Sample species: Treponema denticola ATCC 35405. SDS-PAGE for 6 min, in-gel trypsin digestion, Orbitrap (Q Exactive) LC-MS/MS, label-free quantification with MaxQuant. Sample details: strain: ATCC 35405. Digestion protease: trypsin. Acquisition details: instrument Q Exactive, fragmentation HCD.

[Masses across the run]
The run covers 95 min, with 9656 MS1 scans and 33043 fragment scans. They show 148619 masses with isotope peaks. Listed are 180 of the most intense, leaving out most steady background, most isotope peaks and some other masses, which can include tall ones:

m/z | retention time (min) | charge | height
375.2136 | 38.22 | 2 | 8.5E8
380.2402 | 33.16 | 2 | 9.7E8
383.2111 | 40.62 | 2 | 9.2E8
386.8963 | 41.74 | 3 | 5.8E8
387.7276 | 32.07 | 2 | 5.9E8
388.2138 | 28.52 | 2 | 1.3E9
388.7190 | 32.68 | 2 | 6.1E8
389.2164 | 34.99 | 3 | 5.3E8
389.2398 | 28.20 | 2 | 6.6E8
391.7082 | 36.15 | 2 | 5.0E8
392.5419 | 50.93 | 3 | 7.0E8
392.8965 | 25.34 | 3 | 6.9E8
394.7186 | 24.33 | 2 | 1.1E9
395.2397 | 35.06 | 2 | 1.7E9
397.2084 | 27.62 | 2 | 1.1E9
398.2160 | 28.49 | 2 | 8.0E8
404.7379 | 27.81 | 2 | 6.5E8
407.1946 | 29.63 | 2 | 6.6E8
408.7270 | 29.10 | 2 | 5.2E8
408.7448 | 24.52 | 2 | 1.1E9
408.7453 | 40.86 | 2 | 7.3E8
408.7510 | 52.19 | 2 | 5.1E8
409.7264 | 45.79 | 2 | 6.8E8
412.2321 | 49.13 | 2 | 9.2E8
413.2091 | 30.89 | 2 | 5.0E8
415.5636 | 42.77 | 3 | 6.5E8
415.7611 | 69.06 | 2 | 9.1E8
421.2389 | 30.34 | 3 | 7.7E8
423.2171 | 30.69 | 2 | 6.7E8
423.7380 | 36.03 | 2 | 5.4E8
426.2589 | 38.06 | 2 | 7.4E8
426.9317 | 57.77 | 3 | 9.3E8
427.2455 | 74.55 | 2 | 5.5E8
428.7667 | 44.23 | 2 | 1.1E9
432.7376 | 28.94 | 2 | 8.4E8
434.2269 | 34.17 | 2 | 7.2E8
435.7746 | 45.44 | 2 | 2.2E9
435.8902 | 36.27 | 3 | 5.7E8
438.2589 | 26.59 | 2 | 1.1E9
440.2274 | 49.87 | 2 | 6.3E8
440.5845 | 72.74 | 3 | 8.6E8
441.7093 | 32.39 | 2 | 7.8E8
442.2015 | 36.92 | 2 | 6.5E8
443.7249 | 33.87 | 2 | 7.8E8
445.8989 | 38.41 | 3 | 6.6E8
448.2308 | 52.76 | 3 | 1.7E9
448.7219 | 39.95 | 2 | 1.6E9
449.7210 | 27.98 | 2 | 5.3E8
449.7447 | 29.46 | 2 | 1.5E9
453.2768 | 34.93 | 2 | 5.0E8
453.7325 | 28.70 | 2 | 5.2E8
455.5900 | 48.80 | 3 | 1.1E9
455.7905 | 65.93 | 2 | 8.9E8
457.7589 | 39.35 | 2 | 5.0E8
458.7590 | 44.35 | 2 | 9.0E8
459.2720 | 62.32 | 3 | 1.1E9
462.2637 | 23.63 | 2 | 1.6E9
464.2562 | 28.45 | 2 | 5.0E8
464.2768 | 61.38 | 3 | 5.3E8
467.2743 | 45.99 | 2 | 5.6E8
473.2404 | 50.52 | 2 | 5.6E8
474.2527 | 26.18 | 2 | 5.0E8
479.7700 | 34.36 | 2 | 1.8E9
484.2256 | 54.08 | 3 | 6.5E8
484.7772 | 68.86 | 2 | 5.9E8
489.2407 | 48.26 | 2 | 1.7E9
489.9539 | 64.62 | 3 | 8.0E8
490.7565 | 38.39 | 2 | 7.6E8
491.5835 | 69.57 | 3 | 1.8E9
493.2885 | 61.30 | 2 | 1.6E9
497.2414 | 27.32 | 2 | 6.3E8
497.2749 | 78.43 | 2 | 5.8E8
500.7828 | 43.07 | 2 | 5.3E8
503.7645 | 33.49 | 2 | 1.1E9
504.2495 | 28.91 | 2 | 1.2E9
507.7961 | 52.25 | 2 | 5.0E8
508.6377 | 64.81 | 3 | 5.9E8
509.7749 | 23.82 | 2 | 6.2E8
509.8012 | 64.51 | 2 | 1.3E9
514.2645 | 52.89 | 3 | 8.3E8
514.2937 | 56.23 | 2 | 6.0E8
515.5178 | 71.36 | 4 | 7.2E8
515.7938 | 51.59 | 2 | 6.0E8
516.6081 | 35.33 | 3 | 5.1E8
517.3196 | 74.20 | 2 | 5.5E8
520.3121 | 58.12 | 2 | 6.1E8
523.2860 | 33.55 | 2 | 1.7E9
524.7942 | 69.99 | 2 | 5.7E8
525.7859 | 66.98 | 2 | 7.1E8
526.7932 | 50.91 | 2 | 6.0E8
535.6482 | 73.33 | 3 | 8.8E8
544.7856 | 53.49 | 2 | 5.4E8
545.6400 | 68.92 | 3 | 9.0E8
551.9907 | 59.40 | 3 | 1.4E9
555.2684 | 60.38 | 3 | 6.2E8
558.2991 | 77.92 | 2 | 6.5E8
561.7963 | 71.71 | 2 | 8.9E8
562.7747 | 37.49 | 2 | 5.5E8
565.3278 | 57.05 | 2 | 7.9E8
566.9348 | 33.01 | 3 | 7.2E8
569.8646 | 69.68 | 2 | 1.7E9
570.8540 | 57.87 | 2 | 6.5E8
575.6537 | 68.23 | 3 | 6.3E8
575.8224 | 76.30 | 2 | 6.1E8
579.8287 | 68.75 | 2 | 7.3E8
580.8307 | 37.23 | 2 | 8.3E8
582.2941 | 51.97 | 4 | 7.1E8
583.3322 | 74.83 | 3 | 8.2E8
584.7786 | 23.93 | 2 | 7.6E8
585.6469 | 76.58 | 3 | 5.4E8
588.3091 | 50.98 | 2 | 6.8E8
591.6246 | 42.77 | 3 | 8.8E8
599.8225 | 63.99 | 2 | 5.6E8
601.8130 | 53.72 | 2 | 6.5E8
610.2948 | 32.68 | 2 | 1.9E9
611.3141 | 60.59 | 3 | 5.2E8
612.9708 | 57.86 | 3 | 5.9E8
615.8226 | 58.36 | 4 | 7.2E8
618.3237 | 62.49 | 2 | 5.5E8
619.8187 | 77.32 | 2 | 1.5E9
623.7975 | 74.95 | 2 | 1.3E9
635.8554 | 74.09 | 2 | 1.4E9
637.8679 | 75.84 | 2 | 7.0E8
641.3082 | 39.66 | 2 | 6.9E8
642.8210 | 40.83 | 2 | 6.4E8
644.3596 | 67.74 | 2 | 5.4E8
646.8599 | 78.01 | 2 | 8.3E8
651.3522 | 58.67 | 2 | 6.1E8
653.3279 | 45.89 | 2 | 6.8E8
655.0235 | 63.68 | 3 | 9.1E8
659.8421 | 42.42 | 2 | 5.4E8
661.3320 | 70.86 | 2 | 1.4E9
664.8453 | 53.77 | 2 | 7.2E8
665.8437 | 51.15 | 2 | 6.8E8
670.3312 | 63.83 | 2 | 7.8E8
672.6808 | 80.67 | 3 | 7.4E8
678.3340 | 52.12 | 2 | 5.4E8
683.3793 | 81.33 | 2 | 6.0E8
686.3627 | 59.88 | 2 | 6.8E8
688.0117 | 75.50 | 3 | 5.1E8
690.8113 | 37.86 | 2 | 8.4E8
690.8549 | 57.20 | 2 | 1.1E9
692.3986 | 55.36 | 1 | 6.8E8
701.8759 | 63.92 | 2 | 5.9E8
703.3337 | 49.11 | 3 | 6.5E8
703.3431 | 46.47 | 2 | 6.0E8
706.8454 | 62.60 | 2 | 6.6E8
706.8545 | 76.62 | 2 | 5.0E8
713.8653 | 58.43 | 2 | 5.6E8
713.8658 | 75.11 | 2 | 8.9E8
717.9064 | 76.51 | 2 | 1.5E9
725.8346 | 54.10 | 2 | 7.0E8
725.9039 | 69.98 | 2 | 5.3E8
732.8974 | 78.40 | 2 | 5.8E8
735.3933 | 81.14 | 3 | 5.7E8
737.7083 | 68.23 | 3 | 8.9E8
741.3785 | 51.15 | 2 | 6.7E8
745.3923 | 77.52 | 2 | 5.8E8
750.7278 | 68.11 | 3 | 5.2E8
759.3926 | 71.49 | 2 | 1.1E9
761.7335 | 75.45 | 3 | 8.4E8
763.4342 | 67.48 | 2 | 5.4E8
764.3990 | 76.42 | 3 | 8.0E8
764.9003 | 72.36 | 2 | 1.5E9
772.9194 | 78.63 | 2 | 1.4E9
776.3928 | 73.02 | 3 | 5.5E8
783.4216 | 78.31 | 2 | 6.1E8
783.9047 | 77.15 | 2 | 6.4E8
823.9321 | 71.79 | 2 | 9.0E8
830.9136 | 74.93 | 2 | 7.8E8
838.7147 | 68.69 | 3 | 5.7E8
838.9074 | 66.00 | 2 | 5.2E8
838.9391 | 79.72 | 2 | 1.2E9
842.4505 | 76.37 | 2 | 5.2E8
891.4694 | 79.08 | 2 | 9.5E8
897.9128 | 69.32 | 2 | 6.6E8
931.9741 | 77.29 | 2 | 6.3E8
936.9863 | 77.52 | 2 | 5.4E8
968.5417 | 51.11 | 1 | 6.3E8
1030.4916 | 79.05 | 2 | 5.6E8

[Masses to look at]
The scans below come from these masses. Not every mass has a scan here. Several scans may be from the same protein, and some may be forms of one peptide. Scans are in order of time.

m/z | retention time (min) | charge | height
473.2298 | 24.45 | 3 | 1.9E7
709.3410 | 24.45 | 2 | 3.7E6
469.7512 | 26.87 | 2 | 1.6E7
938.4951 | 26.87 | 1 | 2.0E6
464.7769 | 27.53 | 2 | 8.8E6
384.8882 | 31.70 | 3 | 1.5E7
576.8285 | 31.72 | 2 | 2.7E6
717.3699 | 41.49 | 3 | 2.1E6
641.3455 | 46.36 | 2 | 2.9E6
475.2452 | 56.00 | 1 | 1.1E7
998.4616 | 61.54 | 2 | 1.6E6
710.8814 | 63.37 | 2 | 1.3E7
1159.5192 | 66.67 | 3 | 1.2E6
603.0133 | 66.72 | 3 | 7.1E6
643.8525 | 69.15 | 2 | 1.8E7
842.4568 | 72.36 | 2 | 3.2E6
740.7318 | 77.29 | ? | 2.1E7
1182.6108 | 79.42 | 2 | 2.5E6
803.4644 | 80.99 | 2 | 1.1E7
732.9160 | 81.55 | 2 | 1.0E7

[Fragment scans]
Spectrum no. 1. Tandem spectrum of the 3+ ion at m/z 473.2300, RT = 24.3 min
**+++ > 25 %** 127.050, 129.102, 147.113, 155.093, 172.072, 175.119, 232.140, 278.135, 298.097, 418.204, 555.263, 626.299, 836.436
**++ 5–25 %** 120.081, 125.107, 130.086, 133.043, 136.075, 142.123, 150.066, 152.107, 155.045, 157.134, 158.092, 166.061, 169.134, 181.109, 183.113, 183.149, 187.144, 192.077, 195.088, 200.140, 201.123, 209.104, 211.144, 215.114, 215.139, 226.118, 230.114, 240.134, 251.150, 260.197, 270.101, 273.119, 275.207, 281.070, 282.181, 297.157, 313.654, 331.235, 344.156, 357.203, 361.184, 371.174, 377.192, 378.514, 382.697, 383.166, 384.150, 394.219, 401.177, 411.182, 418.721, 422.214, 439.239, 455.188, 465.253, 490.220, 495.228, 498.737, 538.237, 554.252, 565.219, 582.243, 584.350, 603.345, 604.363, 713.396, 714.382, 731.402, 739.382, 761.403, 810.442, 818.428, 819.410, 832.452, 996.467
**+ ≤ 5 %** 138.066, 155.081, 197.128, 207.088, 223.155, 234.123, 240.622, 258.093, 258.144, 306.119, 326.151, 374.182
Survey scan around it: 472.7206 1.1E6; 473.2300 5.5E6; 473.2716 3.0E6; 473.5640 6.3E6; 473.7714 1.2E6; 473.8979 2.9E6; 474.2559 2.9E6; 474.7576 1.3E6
Fragment matches:
y(1) +R 175.119
y(2) +G 232.140
y(3) +E 361.184
y(4) +G 418.204
y(5) +H 555.263
y(5)++ 278.135
y(6) +A 626.299
y(6)++ 313.654
y(7) +I 739.382
y(8) +P 836.436
y(8)++ 418.721
y(9) +C[Carbamidomethyl] 996.467
y(9)++ 498.737
y(10)+++ +H 378.514
b(2) +GN 172.072
b(4) +IH 422.214
b(5) +C[Carbamidomethyl] 582.243
y(1)-NH3 158.092
y(2)-NH3 215.114
y(3)-NH3 344.156
y(4)-NH3 401.177
y(5)-NH3 538.237
y(8)-H2O 818.428
y(8)-NH3 819.410
y(9)-NH3++ 490.220
b(2)-NH3 155.045
b(5)-NH3 565.219
a(4) 394.219
a(5) 554.252
AH-CO internal 181.109
PI-CO internal 183.149
HG internal 195.088
AH internal 209.104
PI internal 211.144
IH-CO internal 223.155
IH internal 251.150
C[Carbamidomethyl]P internal 258.093
HC[Carbamidomethyl]-CO internal 270.101
PIA internal 282.181
HC[Carbamidomethyl] internal 298.097
C[Carbamidomethyl]PI internal 371.174
IHC[Carbamidomethyl] internal 411.182
imm(C(cam)) 133.043
ID: GNIHC[Carbamidomethyl]PIAHGEGR
Probability correct: 0.99
From: Phosphoribosylformylglycinamidine synthase subunit PurQ (purQ, Q73MV2)

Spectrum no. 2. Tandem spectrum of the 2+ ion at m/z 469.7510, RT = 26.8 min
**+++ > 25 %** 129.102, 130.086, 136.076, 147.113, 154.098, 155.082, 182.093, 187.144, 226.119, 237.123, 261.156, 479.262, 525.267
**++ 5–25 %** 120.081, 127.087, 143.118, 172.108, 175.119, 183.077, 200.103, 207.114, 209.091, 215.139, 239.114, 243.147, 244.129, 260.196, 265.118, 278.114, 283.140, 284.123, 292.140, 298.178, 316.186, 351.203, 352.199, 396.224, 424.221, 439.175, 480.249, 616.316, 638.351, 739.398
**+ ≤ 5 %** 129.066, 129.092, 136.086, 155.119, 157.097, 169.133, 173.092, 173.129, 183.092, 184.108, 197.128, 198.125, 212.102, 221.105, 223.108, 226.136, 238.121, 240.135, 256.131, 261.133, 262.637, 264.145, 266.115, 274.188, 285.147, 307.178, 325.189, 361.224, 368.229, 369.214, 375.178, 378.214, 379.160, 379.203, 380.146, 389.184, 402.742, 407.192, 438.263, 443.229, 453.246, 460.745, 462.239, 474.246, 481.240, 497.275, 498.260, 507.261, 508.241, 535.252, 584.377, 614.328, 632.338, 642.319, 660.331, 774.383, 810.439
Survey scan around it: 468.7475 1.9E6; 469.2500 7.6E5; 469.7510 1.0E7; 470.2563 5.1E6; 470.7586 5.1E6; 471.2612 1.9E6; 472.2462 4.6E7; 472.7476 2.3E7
Fragment matches:
y(1) +K 147.113
y(2) +N 261.156
y(3) +Y 424.221
y(4) +T 525.267
y(5) +L 638.351
y(6) +T 739.398
y(7) +A 810.439
b(2) +QA 200.103
y(1)-H2O 129.102
y(1)-NH3 130.086
y(2)-H2O 243.147
y(2)-NH3 244.129
y(3)-NH3 407.192
y(4)-H2O 507.261
y(4)-NH3 508.241
b(2)-H2O 182.093
b(2)-NH3 183.077
b(3)-H2O 283.140
b(3)-NH3 284.123
b(4)-H2O 396.224
b(5)-H2O 497.275
b(5)-NH3 498.260
b(6)-H2O 660.331
b(7)-H2O 774.383
a(2) 172.108
precursor-H2O++ 460.745
AT-H2O internal 155.082
AT internal 173.092
TL-CO internal 187.144
TL-H2O internal 197.128
TL internal 215.139
TY-CO internal 237.123
TY internal 265.118
YN internal 278.114
TLT-H2O internal 298.178
TLT internal 316.186
TYN internal 379.160
imm(Y) 136.076
ID: QATLTYNK
Probability correct: 0.99
From: Phosphoribosylformylglycinamidine synthase subunit PurQ (purQ, Q73MV2)

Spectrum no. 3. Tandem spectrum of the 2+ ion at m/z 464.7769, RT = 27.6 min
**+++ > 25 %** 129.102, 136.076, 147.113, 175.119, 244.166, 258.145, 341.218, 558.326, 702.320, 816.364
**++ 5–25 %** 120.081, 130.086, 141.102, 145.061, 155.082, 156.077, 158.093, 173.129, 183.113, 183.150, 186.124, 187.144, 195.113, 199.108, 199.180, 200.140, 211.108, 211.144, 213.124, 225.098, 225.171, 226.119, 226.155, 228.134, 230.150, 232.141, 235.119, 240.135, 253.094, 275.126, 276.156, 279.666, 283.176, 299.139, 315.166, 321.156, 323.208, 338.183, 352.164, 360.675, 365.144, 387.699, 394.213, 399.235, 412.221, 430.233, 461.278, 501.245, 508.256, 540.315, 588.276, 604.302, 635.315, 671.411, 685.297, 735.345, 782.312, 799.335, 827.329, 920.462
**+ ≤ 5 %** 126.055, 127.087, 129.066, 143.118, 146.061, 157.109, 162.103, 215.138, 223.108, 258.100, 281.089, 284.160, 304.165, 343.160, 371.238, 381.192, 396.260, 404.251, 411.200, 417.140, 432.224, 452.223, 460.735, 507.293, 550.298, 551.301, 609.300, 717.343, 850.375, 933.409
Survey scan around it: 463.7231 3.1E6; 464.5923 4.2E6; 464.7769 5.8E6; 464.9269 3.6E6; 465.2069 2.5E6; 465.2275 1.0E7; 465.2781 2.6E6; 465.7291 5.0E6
Fragment matches:
y(1) +K 147.113
y(2) +E 276.156
y(3) +K 404.251
y(5) +PG 558.326
y(5)++ 279.666
y(6) +L 671.411
b(2) +SG 145.061
b(3) +I 258.145
y(1)-H2O 129.102
y(1)-NH3 130.086
y(5)-H2O 540.315
b(3)-H2O 240.135
b(6)-H2O 507.293
a(3) 230.150
PGK internal 283.176
GKE internal 315.166
LPGK internal 396.260
PGKE internal 412.221
ID: SGILPGKEK
Probability correct: 0.99
From: Phosphoribosylformylglycinamidine synthase subunit PurQ (purQ, Q73MV2)

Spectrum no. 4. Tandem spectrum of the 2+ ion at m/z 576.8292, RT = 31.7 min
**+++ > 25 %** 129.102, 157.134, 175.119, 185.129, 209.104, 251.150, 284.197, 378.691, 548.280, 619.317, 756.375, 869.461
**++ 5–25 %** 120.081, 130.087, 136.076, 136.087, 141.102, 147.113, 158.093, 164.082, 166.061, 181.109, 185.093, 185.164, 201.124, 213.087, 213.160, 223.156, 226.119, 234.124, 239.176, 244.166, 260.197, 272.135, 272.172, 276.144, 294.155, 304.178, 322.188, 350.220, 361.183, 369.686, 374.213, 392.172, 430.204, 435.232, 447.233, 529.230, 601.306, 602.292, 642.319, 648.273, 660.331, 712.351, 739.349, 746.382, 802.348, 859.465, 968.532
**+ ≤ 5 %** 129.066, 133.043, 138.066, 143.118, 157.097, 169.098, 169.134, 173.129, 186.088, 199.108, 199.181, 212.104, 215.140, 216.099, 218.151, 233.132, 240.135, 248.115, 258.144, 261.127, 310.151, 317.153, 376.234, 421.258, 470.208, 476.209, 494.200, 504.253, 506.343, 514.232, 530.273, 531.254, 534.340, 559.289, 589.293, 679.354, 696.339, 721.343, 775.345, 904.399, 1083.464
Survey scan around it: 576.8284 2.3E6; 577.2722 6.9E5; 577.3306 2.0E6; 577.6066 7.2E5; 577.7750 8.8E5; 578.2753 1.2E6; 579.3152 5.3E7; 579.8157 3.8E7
Fragment matches:
y(1) +R 175.119
y(4) +GTN 447.233
y(5) +T 548.280
y(6) +A 619.317
y(7) +H 756.375
y(7)++ 378.691
y(8) +L 869.461
y(8)++ 435.232
y(9) +V 968.532
b(2) +AL 185.129
b(3) +V 284.197
b(5) +LH 534.340
y(1)-NH3 158.093
y(2)-NH3 272.135
y(4)-NH3 430.204
y(5)-H2O 530.273
y(5)-NH3 531.254
y(6)-H2O 601.306
y(6)-NH3 602.292
y(7)-NH3 739.349
y(7)-H2O++ 369.686
a(2) 157.134
a(5) 506.343
HA-CO internal 181.109
LV-CO internal 185.164
HA internal 209.104
LV internal 213.160
TN internal 216.099
LH-CO internal 223.156
LH internal 251.150
HAT internal 310.151
LHA internal 322.188
VLH internal 350.220
VLHA internal 421.258
ID: ALVLHATGTNR
Probability correct: 0.99
From: Phosphoribosylformylglycinamidine synthase subunit PurQ (purQ, Q73MV2)

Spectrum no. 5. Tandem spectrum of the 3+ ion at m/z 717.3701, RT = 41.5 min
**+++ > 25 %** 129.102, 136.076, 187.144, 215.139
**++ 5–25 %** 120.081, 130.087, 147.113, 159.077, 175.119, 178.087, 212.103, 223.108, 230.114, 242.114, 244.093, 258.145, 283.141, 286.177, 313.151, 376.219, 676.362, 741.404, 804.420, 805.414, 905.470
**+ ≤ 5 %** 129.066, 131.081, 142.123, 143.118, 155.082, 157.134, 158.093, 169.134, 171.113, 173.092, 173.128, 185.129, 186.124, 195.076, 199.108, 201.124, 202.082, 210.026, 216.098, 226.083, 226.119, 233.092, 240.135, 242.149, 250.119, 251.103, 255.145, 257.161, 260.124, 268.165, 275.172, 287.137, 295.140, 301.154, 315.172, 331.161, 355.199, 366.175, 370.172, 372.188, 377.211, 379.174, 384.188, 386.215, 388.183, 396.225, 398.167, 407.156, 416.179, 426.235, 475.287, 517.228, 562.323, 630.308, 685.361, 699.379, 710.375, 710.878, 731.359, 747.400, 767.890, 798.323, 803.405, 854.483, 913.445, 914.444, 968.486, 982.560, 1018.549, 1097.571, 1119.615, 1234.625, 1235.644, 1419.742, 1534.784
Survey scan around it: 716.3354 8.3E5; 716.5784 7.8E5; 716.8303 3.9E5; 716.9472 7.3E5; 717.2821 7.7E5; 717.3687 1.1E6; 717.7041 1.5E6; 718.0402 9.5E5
Fragment matches:
y(1) +K 147.113
y(2) +Q 275.172
y(3) +T 376.219
y(4) +V 475.287
y(5) +S 562.323
y(6) +N 676.362
y(7) +A 747.400
y(8) +G 804.420
y(9) +T 905.470
y(10) +I 1018.549
y(12) +DT 1234.625
y(14) +GK 1419.742
y(14)++ 710.375
y(15) +D 1534.784
y(15)++ 767.890
y(16)++ +A 803.405
y(20)++ 968.486
b(2) +TL 215.139
b(3) +A 286.177
b(8) 731.359
y(1)-H2O 129.102
y(1)-NH3 130.087
y(2)-H2O 257.161
y(2)-NH3 258.145
b(3)-H2O 268.165
b(4)-H2O 355.199
b(5)-H2O 426.235
a(2) 187.144
GA internal 129.066
AS-CO internal 131.081
AT-H2O internal 155.082
LA-CO internal 157.134
AS internal 159.077
AT internal 173.092
VT-CO internal 173.128
LA internal 185.129
GK internal 186.124
VT internal 201.124
NS internal 202.082
TQ-H2O internal 212.103
TQ internal 230.114
SAT-H2O internal 242.114
ADG internal 244.093
SAT internal 260.124
DGK internal 301.154
ASAT internal 331.161
ADGK internal 372.188
DGKD internal 416.179
y(14)++ iso1 710.878
ID: TLASATADGKDTITGANSVTQK
Probability correct: 0.99
From: Methyl-accepting chemotaxis protein (TDE_0181, Q73RB0)

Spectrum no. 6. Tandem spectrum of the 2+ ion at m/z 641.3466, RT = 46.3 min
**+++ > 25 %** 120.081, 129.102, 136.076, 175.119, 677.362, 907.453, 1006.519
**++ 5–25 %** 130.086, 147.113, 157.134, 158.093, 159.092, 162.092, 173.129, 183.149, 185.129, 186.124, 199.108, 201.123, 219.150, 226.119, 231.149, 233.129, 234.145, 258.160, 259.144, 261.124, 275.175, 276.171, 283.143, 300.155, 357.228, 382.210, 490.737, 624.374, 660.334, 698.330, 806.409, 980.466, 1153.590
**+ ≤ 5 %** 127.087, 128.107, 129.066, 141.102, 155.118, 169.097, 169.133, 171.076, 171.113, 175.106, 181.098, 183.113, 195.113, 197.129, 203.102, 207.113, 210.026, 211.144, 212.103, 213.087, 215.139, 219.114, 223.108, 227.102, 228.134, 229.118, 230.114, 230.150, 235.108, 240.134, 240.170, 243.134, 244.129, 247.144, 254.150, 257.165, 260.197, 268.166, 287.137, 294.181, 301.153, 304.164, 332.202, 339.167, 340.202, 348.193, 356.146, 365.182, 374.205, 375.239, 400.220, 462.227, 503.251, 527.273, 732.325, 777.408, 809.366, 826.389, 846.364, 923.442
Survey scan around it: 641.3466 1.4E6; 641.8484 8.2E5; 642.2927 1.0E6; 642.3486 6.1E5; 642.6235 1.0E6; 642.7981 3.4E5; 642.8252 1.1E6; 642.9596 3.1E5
Fragment matches:
y(1) +R 175.119
y(2) +E 304.164
y(5) +PYI 677.362
y(6) +E 806.409
y(7) +T 907.453
y(8) +V 1006.519
y(9) +F 1153.590
b(2) +KF 276.171
b(3) +V 375.239
y(1)-NH3 158.093
y(2)-NH3 287.137
y(3)-NH3 400.220
y(5)-NH3 660.334
b(2)-H2O 258.160
b(2)-NH3 259.144
b(3)-H2O 357.228
FVT internal 348.193
PYI internal 374.205
EPYI internal 503.251
imm(F) 120.081
imm(Y) 136.076
ID: KFVTEPYIER
Probability correct: 0.99
From: Methyl-accepting chemotaxis protein (TDE_0181, Q73RB0)

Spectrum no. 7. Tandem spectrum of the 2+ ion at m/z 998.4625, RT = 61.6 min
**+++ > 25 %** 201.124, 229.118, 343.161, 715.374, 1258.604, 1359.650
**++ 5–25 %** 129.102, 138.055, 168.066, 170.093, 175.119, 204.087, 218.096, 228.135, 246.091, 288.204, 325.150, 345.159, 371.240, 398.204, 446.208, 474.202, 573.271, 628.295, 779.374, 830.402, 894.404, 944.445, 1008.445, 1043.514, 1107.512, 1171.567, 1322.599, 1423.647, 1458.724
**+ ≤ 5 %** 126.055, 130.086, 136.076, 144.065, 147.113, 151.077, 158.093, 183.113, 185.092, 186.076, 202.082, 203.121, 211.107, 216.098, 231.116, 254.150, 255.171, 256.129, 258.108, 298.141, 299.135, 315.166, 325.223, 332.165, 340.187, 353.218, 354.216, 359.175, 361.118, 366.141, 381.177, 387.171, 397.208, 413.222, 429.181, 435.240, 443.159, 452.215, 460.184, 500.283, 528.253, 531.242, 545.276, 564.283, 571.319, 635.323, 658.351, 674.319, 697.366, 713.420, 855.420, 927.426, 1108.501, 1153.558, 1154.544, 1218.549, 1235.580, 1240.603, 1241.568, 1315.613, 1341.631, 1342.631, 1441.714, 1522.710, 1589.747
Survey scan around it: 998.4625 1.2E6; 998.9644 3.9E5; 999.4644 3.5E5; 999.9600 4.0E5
Fragment matches:
y(1) +R 175.119
y(2) +L 288.204
y(3) +M[Oxidation] 435.240
y(4) +E 564.283
y(5) +A 635.323
y(7) +GS 779.374
y(8) +D 894.404
y(9) +N 1008.445
y(10) +V 1107.512
y(11) +Q 1235.580
y(12) +S 1322.599
y(13) +T 1423.647
y(14) +V 1522.710
b(2) +DI 229.118
b(3) +N 343.161
b(4) +M 474.202
b(5) +V 573.271
b(6) +T 674.319
y(1)-NH3 158.093
y(3)-CH4SO 371.240
y(4)-CH4SO 500.283
y(5)-CH4SO 571.319
y(6)-CH4SO 658.351
y(7)-CH4SO 715.374
y(8)-CH4SO 830.402
y(9)-CH4SO 944.445
y(10)-CH4SO 1043.514
y(11)-CH4SO 1171.567
y(11)-NH3 1218.549
y(12)-CH4SO 1258.604
y(13)-CH4SO 1359.650
y(14)-CH4SO 1458.724
b(2)-H2O 211.107
b(3)-H2O 325.150
a(2) 201.124
a(3) 315.166
a(4) 446.208
a(5) 545.276
MV-CO internal 203.121
SQ internal 216.098
NM-CO internal 218.096
IN internal 228.135
MV internal 231.116
NM internal 246.091
MVT internal 332.165
NMV internal 345.159
INM internal 359.175
ID: DINMVTSQVNDGSAEM[Oxidation]LR
Probability correct: 0.99
From: Methyl-accepting chemotaxis protein (TDE_0181, Q73RB0)

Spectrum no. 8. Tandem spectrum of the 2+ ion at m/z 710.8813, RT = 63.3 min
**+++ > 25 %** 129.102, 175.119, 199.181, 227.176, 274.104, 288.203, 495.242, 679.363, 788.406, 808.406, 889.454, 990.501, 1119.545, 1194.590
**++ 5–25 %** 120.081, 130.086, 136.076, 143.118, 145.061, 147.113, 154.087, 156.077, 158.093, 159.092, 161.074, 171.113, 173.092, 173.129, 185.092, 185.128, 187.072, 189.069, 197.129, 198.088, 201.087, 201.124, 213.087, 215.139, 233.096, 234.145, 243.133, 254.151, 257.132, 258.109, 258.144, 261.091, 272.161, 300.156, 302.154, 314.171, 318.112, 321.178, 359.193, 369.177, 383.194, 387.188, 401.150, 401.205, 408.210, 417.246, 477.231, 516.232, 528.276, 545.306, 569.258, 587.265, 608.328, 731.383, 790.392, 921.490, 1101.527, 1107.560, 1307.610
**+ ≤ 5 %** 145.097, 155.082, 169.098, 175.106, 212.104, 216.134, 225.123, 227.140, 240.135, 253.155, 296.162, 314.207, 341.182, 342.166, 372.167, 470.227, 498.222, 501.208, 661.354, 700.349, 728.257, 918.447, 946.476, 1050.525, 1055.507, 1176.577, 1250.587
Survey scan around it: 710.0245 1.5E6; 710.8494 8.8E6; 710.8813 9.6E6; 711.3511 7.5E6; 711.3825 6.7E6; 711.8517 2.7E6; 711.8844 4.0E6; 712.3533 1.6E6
Fragment matches:
y(1) +K 147.113
y(2) +S 234.145
y(3) +S 321.178
y(4) +S 408.210
y(5) +S 495.242
y(6) +L 608.328
y(7) +A 679.363
y(8) +E 808.406
y(9) +I 921.490
y(10) +E 1050.525
y(11) +G 1107.560
y(12) +S 1194.590
b(2) +LL 227.176
b(3) +S 314.207
y(1)-H2O 129.102
y(1)-NH3 130.086
y(2)-H2O 216.134
y(5)-H2O 477.231
y(7)-H2O 661.354
y(8)-H2O 790.392
y(12)-H2O 1176.577
a(2) 199.181
LSG-H2O internal 240.135
ALS-H2O internal 254.151
LSG internal 258.144
ALS internal 272.161
SGE internal 274.104
IEA-H2O internal 296.162
GEI internal 300.156
IEA internal 314.171
ALSS internal 359.193
LSGE internal 387.188
EALS internal 401.205
ID: LLSGEIEALSSSSK
Probability correct: 0.99
From: Methyl-accepting chemotaxis protein (TDE_0181, Q73RB0)
Probably co-isolated: LGMETTGWQEIR (2+), giving b(2) 171.113, y(1) 175.119, y(2) 288.203, b(3) 302.154, y(3) 417.246, y(4) 545.306, y(5) 731.383, y(6) 788.406, y(7) 889.454, y(8) 990.501, y(9) 1119.545, y(10) 1250.587, y(11) 1307.610

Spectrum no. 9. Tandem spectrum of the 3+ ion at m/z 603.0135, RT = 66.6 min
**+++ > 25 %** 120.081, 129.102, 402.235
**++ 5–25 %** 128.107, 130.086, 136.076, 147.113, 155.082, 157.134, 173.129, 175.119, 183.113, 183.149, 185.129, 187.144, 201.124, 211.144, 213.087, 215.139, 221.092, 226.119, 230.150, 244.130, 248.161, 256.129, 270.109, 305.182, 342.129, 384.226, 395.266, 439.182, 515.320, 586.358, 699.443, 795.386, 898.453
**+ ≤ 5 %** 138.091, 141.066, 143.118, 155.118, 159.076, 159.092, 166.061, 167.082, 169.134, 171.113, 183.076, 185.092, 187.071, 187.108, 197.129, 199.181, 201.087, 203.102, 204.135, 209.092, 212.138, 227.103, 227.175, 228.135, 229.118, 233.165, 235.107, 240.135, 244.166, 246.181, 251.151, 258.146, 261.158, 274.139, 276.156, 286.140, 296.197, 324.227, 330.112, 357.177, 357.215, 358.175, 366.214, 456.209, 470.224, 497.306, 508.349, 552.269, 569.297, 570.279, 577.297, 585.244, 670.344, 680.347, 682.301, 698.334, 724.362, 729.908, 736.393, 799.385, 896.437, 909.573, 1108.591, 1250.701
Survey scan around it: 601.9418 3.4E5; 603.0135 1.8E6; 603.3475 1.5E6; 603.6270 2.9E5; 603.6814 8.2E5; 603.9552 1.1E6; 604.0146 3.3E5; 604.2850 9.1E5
Fragment matches:
y(1) +K 147.113
y(2) +T 248.161
y(3) +G 305.182
y(4) +P 402.235
y(5) +I 515.320
y(6) +A 586.358
y(7) +I 699.443
y(9) +PI 909.573
y(12) +PDE 1250.701
b(2) +VT 201.124
b(8) 898.453
b(10) +PI 1108.591
y(1)-H2O 129.102
y(1)-NH3 130.086
y(2)-H2O 230.150
y(4)-H2O 384.226
y(5)-H2O 497.306
b(2)-H2O 183.113
b(3)-H2O 296.197
a(2) 173.129
PGT internal 256.129
PII internal 324.227
PDE internal 342.129
IDK internal 357.215
PIIA internal 395.266
PDEP internal 439.182
DKPD internal 456.209
KPDE internal 470.224
PIIAI internal 508.349
PDEPI internal 552.269
ID: VTIDKPDEPIIAIPGTK
Probability correct: 0.99
From: Conserved domain protein (TDE_2495, Q73JU0)

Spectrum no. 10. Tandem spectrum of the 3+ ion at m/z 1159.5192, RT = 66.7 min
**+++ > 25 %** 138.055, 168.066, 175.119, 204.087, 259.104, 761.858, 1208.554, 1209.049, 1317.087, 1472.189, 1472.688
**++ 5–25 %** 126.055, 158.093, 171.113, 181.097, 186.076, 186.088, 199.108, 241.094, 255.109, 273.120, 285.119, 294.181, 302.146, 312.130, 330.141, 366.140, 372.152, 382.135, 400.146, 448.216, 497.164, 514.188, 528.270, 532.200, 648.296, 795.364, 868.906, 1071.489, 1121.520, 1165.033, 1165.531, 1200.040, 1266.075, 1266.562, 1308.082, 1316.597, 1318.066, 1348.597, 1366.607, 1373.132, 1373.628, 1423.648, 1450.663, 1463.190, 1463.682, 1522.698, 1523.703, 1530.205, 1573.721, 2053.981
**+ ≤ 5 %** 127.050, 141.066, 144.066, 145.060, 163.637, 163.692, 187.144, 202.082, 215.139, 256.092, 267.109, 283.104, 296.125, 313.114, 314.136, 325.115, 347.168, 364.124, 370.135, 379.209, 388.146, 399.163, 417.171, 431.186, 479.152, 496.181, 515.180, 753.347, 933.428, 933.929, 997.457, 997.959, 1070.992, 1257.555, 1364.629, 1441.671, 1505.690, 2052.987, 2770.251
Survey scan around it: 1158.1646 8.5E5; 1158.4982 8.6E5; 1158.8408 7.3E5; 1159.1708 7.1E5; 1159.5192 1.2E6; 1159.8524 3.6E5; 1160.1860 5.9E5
Fragment matches:
y(1) +R 175.119
y(3) +GD 347.168
y(4) +T 448.216
y(6) +AE 648.296
y(7) +F 795.364
y(12) 1366.607
y(13) +R 1522.698
y(13)++ 761.858
y(15)++ +VD 868.906
y(16)++ +E 933.428
y(17)++ +Q 997.457
y(18)++ +F 1070.992
y(19)++ +T 1121.520
y(20)++ +S 1165.033
y(21)++ +S 1208.554
y(23)++ +TD 1316.597
y(24)++ +L 1373.132
y(25)++ +T 1423.648
y(26)++ +P 1472.189
b(2) +GS 145.060
b(3) +N 259.104
b(4) +A 330.141
b(5) +S 417.171
b(6) +D 532.200
y(1)-NH3 158.093
y(2)-NH3 273.120
y(4)-NH3 431.186
y(12)-H2O 1348.597
y(13)-NH3 1505.690
y(13)-NH3++ 753.347
y(21)-NH3++ 1200.040
y(22)-NH3++ 1257.555
y(23)-NH3++ 1308.082
b(2)-H2O 127.050
b(3)-H2O 241.094
b(4)-H2O 312.130
b(4)-NH3 313.114
b(5)-H2O 399.163
b(5)-NH3 400.146
b(6)-H2O 514.188
a(4) 302.146
DPT-H2O internal 296.125
DPT internal 314.136
NASD internal 388.146
PTLTD internal 528.270
y(16)++ iso1 933.929
y(17)++ iso1 997.959
y(18)++ iso1 1071.489
y(20)++ iso1 1165.531
y(21)++ iso1 1209.049
y(24)++ iso1 1373.628
y(26)++ iso1 1472.688
y(13) iso1 1523.703
ID: GSNASDPTLTDSSTFQEVDRPNC[Carbamidomethyl]TVFAETGDR selected as M+2
Probability correct: 0.99
From: Conserved domain protein (TDE_2495, Q73JU0)

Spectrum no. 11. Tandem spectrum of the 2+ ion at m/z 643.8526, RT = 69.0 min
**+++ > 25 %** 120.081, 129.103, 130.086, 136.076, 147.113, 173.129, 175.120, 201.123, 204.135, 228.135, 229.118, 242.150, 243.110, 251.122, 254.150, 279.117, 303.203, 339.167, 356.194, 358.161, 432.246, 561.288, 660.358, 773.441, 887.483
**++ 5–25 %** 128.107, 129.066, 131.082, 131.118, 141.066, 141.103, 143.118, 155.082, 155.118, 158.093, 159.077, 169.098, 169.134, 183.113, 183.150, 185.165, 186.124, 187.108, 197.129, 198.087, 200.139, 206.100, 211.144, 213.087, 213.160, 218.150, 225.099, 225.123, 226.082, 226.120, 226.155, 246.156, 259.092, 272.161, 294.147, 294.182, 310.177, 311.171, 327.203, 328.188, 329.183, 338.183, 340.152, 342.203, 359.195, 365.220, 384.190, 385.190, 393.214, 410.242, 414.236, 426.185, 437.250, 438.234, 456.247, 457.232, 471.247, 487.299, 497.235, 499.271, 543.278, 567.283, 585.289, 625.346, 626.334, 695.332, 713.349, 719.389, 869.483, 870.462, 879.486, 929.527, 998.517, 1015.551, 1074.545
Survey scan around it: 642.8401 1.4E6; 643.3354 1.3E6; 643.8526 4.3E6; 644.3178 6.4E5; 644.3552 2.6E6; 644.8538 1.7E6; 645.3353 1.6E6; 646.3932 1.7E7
Fragment matches:
y(1) +K 147.113
y(2) +G 204.135
y(3) +V 303.203
y(4) +E 432.246
y(5) +E 561.288
y(6) +V 660.358
y(7) +L 773.441
y(8) +N 887.483
y(9) +Q 1015.551
b(2) +AS 159.077
b(3) +I 272.161
y(1)-H2O 129.103
y(1)-NH3 130.086
y(2)-H2O 186.124
y(2)-NH3 187.108
y(4)-H2O 414.236
y(5)-H2O 543.278
y(8)-NH3 870.462
y(9)-NH3 998.517
y(9)-H2O++ 499.271
b(2)-H2O 141.066
b(3)-H2O 254.150
b(5)-NH3 497.235
a(2) 131.082
SIQ-H2O internal 311.171
NLV internal 327.203
SIQ internal 329.183
VEE-H2O internal 340.152
LVE internal 342.203
IQN internal 356.194
VEE internal 358.161
NLVE internal 456.247
VEEV internal 457.232
LVEE internal 471.247
ID: ASIQNLVEEVGK
Probability correct: 0.99
From: Methyl-accepting chemotaxis protein (TDE_0181, Q73RB0)

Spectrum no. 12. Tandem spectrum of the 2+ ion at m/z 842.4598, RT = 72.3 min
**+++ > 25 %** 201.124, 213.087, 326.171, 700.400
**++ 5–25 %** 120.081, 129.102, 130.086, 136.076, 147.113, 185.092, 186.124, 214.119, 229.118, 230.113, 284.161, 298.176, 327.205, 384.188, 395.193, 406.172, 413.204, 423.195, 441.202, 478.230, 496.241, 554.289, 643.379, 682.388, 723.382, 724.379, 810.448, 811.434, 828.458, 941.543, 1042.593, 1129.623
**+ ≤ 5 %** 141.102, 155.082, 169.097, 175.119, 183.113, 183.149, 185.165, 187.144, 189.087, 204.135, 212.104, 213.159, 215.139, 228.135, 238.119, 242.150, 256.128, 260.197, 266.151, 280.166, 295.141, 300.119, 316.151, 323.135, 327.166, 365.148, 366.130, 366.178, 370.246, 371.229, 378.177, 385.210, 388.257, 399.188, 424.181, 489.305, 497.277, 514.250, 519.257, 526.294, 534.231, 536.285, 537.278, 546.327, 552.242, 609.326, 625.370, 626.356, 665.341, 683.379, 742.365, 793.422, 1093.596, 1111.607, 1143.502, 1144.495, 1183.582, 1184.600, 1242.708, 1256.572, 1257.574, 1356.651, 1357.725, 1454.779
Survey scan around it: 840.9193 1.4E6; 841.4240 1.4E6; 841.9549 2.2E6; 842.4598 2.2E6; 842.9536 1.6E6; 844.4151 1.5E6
Fragment matches:
y(1) +K 147.113
y(2) +I 260.197
y(3) +Q 388.257
y(4) +T 489.305
y(5) +G 546.327
y(6) +P 643.379
y(7) +G 700.400
y(8) +Q 828.458
y(9) +I 941.543
y(10) +T 1042.593
y(11) +S 1129.623
y(12) +I 1242.708
y(13) +D 1357.725
y(14) +P 1454.779
b(2) +DL 229.118
b(3) +P 326.171
b(4) +D 441.202
b(7) +IST 742.365
y(1)-H2O 129.102
y(1)-NH3 130.086
y(3)-H2O 370.246
y(3)-NH3 371.229
y(6)-H2O 625.370
y(6)-NH3 626.356
y(7)-H2O 682.388
y(7)-NH3 683.379
y(8)-H2O 810.448
y(8)-NH3 811.434
y(11)-H2O 1111.607
a(2) 201.124
a(3) 298.176
a(4) 413.204
GP internal 155.082
PD-CO internal 185.092
TI-CO internal 187.144
ST internal 189.087
GPG internal 212.104
PD internal 213.087
TI internal 215.139
TQ internal 230.113
PGT-H2O internal 238.119
IQ internal 242.150
PGT internal 256.128
DIS internal 316.151
PGTQ internal 384.188
PGTQI internal 497.277
PDIST internal 514.250
ID: DLPDISTIQGPGTQIK selected as M+1
Probability correct: 0.90
From: Conserved domain protein (TDE_2495, Q73JU0)

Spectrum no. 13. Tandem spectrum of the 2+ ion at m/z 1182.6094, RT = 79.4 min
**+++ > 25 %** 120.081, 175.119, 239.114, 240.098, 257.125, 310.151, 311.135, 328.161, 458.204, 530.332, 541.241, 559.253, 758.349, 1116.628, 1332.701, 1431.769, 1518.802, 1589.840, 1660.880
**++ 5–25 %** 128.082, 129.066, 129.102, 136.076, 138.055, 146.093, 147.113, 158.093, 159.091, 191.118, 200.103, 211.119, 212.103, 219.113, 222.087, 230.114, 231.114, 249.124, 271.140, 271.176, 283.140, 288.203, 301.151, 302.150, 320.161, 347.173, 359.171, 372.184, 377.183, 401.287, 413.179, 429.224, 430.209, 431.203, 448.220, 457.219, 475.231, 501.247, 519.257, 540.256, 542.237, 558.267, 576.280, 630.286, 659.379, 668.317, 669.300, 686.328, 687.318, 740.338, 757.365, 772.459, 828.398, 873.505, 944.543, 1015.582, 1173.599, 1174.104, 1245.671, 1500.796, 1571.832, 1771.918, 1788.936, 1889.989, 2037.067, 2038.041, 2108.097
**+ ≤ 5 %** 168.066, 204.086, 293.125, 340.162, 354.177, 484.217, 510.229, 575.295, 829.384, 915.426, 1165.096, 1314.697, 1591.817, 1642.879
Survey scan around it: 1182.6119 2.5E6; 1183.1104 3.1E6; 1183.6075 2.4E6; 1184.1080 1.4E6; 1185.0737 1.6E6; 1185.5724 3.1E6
Fragment matches:
y(1) +R 175.119
y(2) +I 288.203
y(3) +I 401.287
y(4) +E 530.332
y(5) +E 659.379
y(6) +I 772.459
y(7) +T 873.505
y(8) +A 944.543
y(9) +A 1015.582
y(10) +T 1116.628
y(11) +E 1245.671
y(12) +S 1332.701
y(13) +V 1431.769
y(14) +S 1518.802
y(15) +A 1589.840
y(16) +A 1660.880
y(17) +Q 1788.936
y(18) +T 1889.989
y(19) +F 2037.067
y(20) +A 2108.097
b(2) +QQ 257.125
b(3) +A 328.161
b(4) +F 475.231
b(5) +T 576.280
y(1)-NH3 158.093
y(2)-NH3 271.176
y(12)-H2O 1314.697
y(14)-H2O 1500.796
y(15)-H2O 1571.832
y(16)-H2O 1642.879
y(17)-NH3 1771.918
b(2)-H2O 239.114
b(2)-NH3 240.098
b(3)-H2O 310.151
b(3)-NH3 311.135
b(4)-H2O 457.219
b(4)-NH3 458.204
b(5)-H2O 558.267
b(5)-NH3 559.253
b(6)-H2O 686.328
b(7)-H2O 757.365
b(7)-NH3 758.349
b(8)-H2O 828.398
b(8)-NH3 829.384
b(9)-H2O 915.426
precursor-H2O++ 1173.599
precursor-NH3++ 1174.104
AF-CO internal 191.118
QA internal 200.103
TQ-H2O internal 212.103
AF internal 219.113
TQ internal 230.114
FT-H2O internal 231.114
FT internal 249.124
QAA internal 271.140
TQA-H2O internal 283.140
TQA internal 301.151
AFT-H2O internal 302.150
AFT internal 320.161
QAF internal 347.173
FTQ-H2O internal 359.171
FTQ internal 377.183
QAFT internal 448.220
imm(F) 120.081
ID: QQAFTQAASVSETAATIEEIIR
Probability correct: 0.99
From: Methyl-accepting chemotaxis protein (TDE_0181, Q73RB0)

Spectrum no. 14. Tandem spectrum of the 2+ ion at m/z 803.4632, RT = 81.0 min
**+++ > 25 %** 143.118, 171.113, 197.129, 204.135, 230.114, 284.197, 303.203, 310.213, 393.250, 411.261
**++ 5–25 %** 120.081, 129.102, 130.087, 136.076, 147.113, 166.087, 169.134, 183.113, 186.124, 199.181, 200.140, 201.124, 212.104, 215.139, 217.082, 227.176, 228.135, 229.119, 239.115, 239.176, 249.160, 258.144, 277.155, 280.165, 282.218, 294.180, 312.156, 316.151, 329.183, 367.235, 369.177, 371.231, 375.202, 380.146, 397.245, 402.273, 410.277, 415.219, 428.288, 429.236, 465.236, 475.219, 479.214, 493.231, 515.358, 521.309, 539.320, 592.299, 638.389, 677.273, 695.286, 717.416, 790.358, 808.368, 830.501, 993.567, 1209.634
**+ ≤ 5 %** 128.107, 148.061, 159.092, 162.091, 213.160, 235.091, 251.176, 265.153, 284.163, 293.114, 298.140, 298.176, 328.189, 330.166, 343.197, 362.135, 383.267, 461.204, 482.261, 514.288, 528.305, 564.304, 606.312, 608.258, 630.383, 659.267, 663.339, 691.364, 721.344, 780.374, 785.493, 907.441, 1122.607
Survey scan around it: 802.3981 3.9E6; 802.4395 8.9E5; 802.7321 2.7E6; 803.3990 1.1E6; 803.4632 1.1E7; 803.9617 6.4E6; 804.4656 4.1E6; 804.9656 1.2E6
Fragment matches:
y(1) +K 147.113
y(2) +G 204.135
y(3) +V 303.203
y(4) +V 402.273
y(5) +I 515.358
y(6) +D 630.383
y(7) +S 717.416
y(8) +I 830.501
y(9) +Y 993.567
y(10) +E 1122.607
y(11) +S 1209.634
b(2) +GL 171.113
b(3) +L 284.197
y(1)-H2O 129.102
y(1)-NH3 130.087
y(2)-H2O 186.124
a(2) 143.118
ISD-H2O internal 298.140
LSE-H2O internal 312.156
ISD internal 316.151
DIV internal 328.189
LSE internal 330.166
SEY-H2O internal 362.135
SEY internal 380.146
SDIV internal 415.219
ISDI internal 429.236
YISD internal 479.214
LSEY internal 493.231
imm(Y) 136.076
ID: GLLLSEYISDIVVGK
Probability correct: 0.99
From: Methyl-accepting chemotaxis protein (TDE_0181, Q73RB0)

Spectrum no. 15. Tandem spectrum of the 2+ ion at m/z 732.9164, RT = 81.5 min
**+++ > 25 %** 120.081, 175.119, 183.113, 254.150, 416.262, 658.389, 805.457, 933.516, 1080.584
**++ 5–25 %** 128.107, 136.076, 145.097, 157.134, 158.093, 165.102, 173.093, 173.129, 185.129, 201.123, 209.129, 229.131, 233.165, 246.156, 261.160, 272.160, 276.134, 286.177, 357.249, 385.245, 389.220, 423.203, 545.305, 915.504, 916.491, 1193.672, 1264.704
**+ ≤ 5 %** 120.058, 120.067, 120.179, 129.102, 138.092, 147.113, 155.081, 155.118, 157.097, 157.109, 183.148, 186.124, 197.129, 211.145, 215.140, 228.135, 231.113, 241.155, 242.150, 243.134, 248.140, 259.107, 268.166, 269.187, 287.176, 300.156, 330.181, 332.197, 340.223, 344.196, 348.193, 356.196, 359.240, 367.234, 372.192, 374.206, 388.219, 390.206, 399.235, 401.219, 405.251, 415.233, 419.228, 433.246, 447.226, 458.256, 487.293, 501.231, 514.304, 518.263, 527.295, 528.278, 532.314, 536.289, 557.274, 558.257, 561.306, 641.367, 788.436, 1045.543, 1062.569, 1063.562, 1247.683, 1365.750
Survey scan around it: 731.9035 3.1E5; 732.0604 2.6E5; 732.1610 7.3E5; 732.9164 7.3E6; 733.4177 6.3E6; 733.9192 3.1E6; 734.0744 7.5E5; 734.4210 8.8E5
Fragment matches:
y(1) +R 175.119
y(2) +A 246.156
y(3) +I 359.240
y(4) +G 416.262
y(5) +E 545.305
y(6) +L 658.389
y(7) +F 805.457
y(8) +Q 933.516
y(9) +F 1080.584
y(10) +L 1193.672
y(11) +A 1264.704
y(12) +T 1365.750
b(2) +VT 201.123
b(3) +A 272.160
b(4) +L 385.245
b(5) +F 532.314
y(1)-H2O 157.109
y(1)-NH3 158.093
y(2)-NH3 229.131
y(4)-NH3 399.235
y(5)-H2O 527.295
y(5)-NH3 528.278
y(6)-NH3 641.367
y(7)-NH3 788.436
y(8)-H2O 915.504
y(8)-NH3 916.491
y(8)-H2O++ 458.256
y(9)-H2O 1062.569
y(9)-NH3 1063.562
y(11)-NH3 1247.683
b(2)-H2O 183.113
b(3)-H2O 254.150
b(4)-H2O 367.234
b(5)-H2O 514.304
a(2) 173.129
a(4) 357.249
TA-CO internal 145.097
TA-H2O internal 155.081
AL-CO internal 157.134
TA internal 173.093
AL internal 185.129
LE-CO internal 215.140
LF-CO internal 233.165
GIA internal 242.150
LE internal 243.134
FQ-CO internal 248.140
LF internal 261.160
TAL-H2O internal 268.166
FQ internal 276.134
TAL internal 286.177
LEG internal 300.156
ALF internal 332.197
LFQ internal 389.220
FQF internal 423.203
TALF internal 433.246
FLEG internal 447.226
QFLE internal 518.263
LFQF internal 536.289
imm(F) 120.081
ID: VTALFQFLEGIAR
Probability correct: 0.99
From: Methyl-accepting chemotaxis protein (TDE_0181, Q73RB0)

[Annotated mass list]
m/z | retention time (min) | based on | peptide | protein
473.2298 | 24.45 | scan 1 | GNIHC[Carbamidomethyl]PIAHGEGR | purQ
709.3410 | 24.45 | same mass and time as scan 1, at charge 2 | GNIHC[Carbamidomethyl]PIAHGEGR | purQ
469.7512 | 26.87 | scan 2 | QATLTYNK | purQ
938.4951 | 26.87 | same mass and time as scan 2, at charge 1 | QATLTYNK | purQ
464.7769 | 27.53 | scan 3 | SGILPGKEK | purQ
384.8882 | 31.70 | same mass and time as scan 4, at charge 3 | ALVLHATGTNR | purQ
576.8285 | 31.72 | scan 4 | ALVLHATGTNR | purQ
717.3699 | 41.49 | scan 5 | TLASATADGKDTITGANSVTQK | Methyl-accepting chemotaxis protein (Q73RB0)
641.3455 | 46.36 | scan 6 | KFVTEPYIER | Methyl-accepting chemotaxis protein (Q73RB0)
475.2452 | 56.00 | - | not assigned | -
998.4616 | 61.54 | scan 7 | DINMVTSQVNDGSAEM[Oxidation]LR | Methyl-accepting chemotaxis protein (Q73RB0)
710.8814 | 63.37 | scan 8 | LLSGEIEALSSSSK | Methyl-accepting chemotaxis protein (Q73RB0)
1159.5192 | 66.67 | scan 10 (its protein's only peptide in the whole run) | GSNASDPTLTDSSTFQEVDRPNC[Carbamidomethyl]TVFAETGDR selected as M+2 | Conserved domain protein (Q73JU0) (rests on one peptide)
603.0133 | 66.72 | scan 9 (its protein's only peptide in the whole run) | VTIDKPDEPIIAIPGTK | Conserved domain protein (Q73JU0) (rests on one peptide)
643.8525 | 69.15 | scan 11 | ASIQNLVEEVGK | Methyl-accepting chemotaxis protein (Q73RB0)
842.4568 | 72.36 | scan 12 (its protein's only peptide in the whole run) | DLPDISTIQGPGTQIK selected as M+1 | Conserved domain protein (Q73JU0) (rests on one peptide)
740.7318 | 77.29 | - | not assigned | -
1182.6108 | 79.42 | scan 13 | QQAFTQAASVSETAATIEEIIR | Methyl-accepting chemotaxis protein (Q73RB0)
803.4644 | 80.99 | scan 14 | GLLLSEYISDIVVGK | Methyl-accepting chemotaxis protein (Q73RB0)
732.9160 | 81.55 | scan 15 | VTALFQFLEGIAR | Methyl-accepting chemotaxis protein (Q73RB0)

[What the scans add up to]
- Scans 1, 2, 3 and 4: 4 peptides of Phosphoribosylformylglycinamidine synthase subunit PurQ (purQ, Q73MV2). These scans cover residues 5-15, 104-112, 127-134 and 160-172 of its 270 residues.
- Scans 5, 6, 7, 8, 11, 13, 14 and 15: 8 peptides of Methyl-accepting chemotaxis protein (TDE_0181, Q73RB0). These scans cover residues 61-73, 136-145, 175-189, 402-423, 469-490, 560-573, 616-633 and 682-693 of its 696 residues.
- Scans 9, 10 and 12: 3 peptides of Conserved domain protein (TDE_2495, Q73JU0). These scans cover residues 121-136, 225-241 and 269-300 of its 772 residues.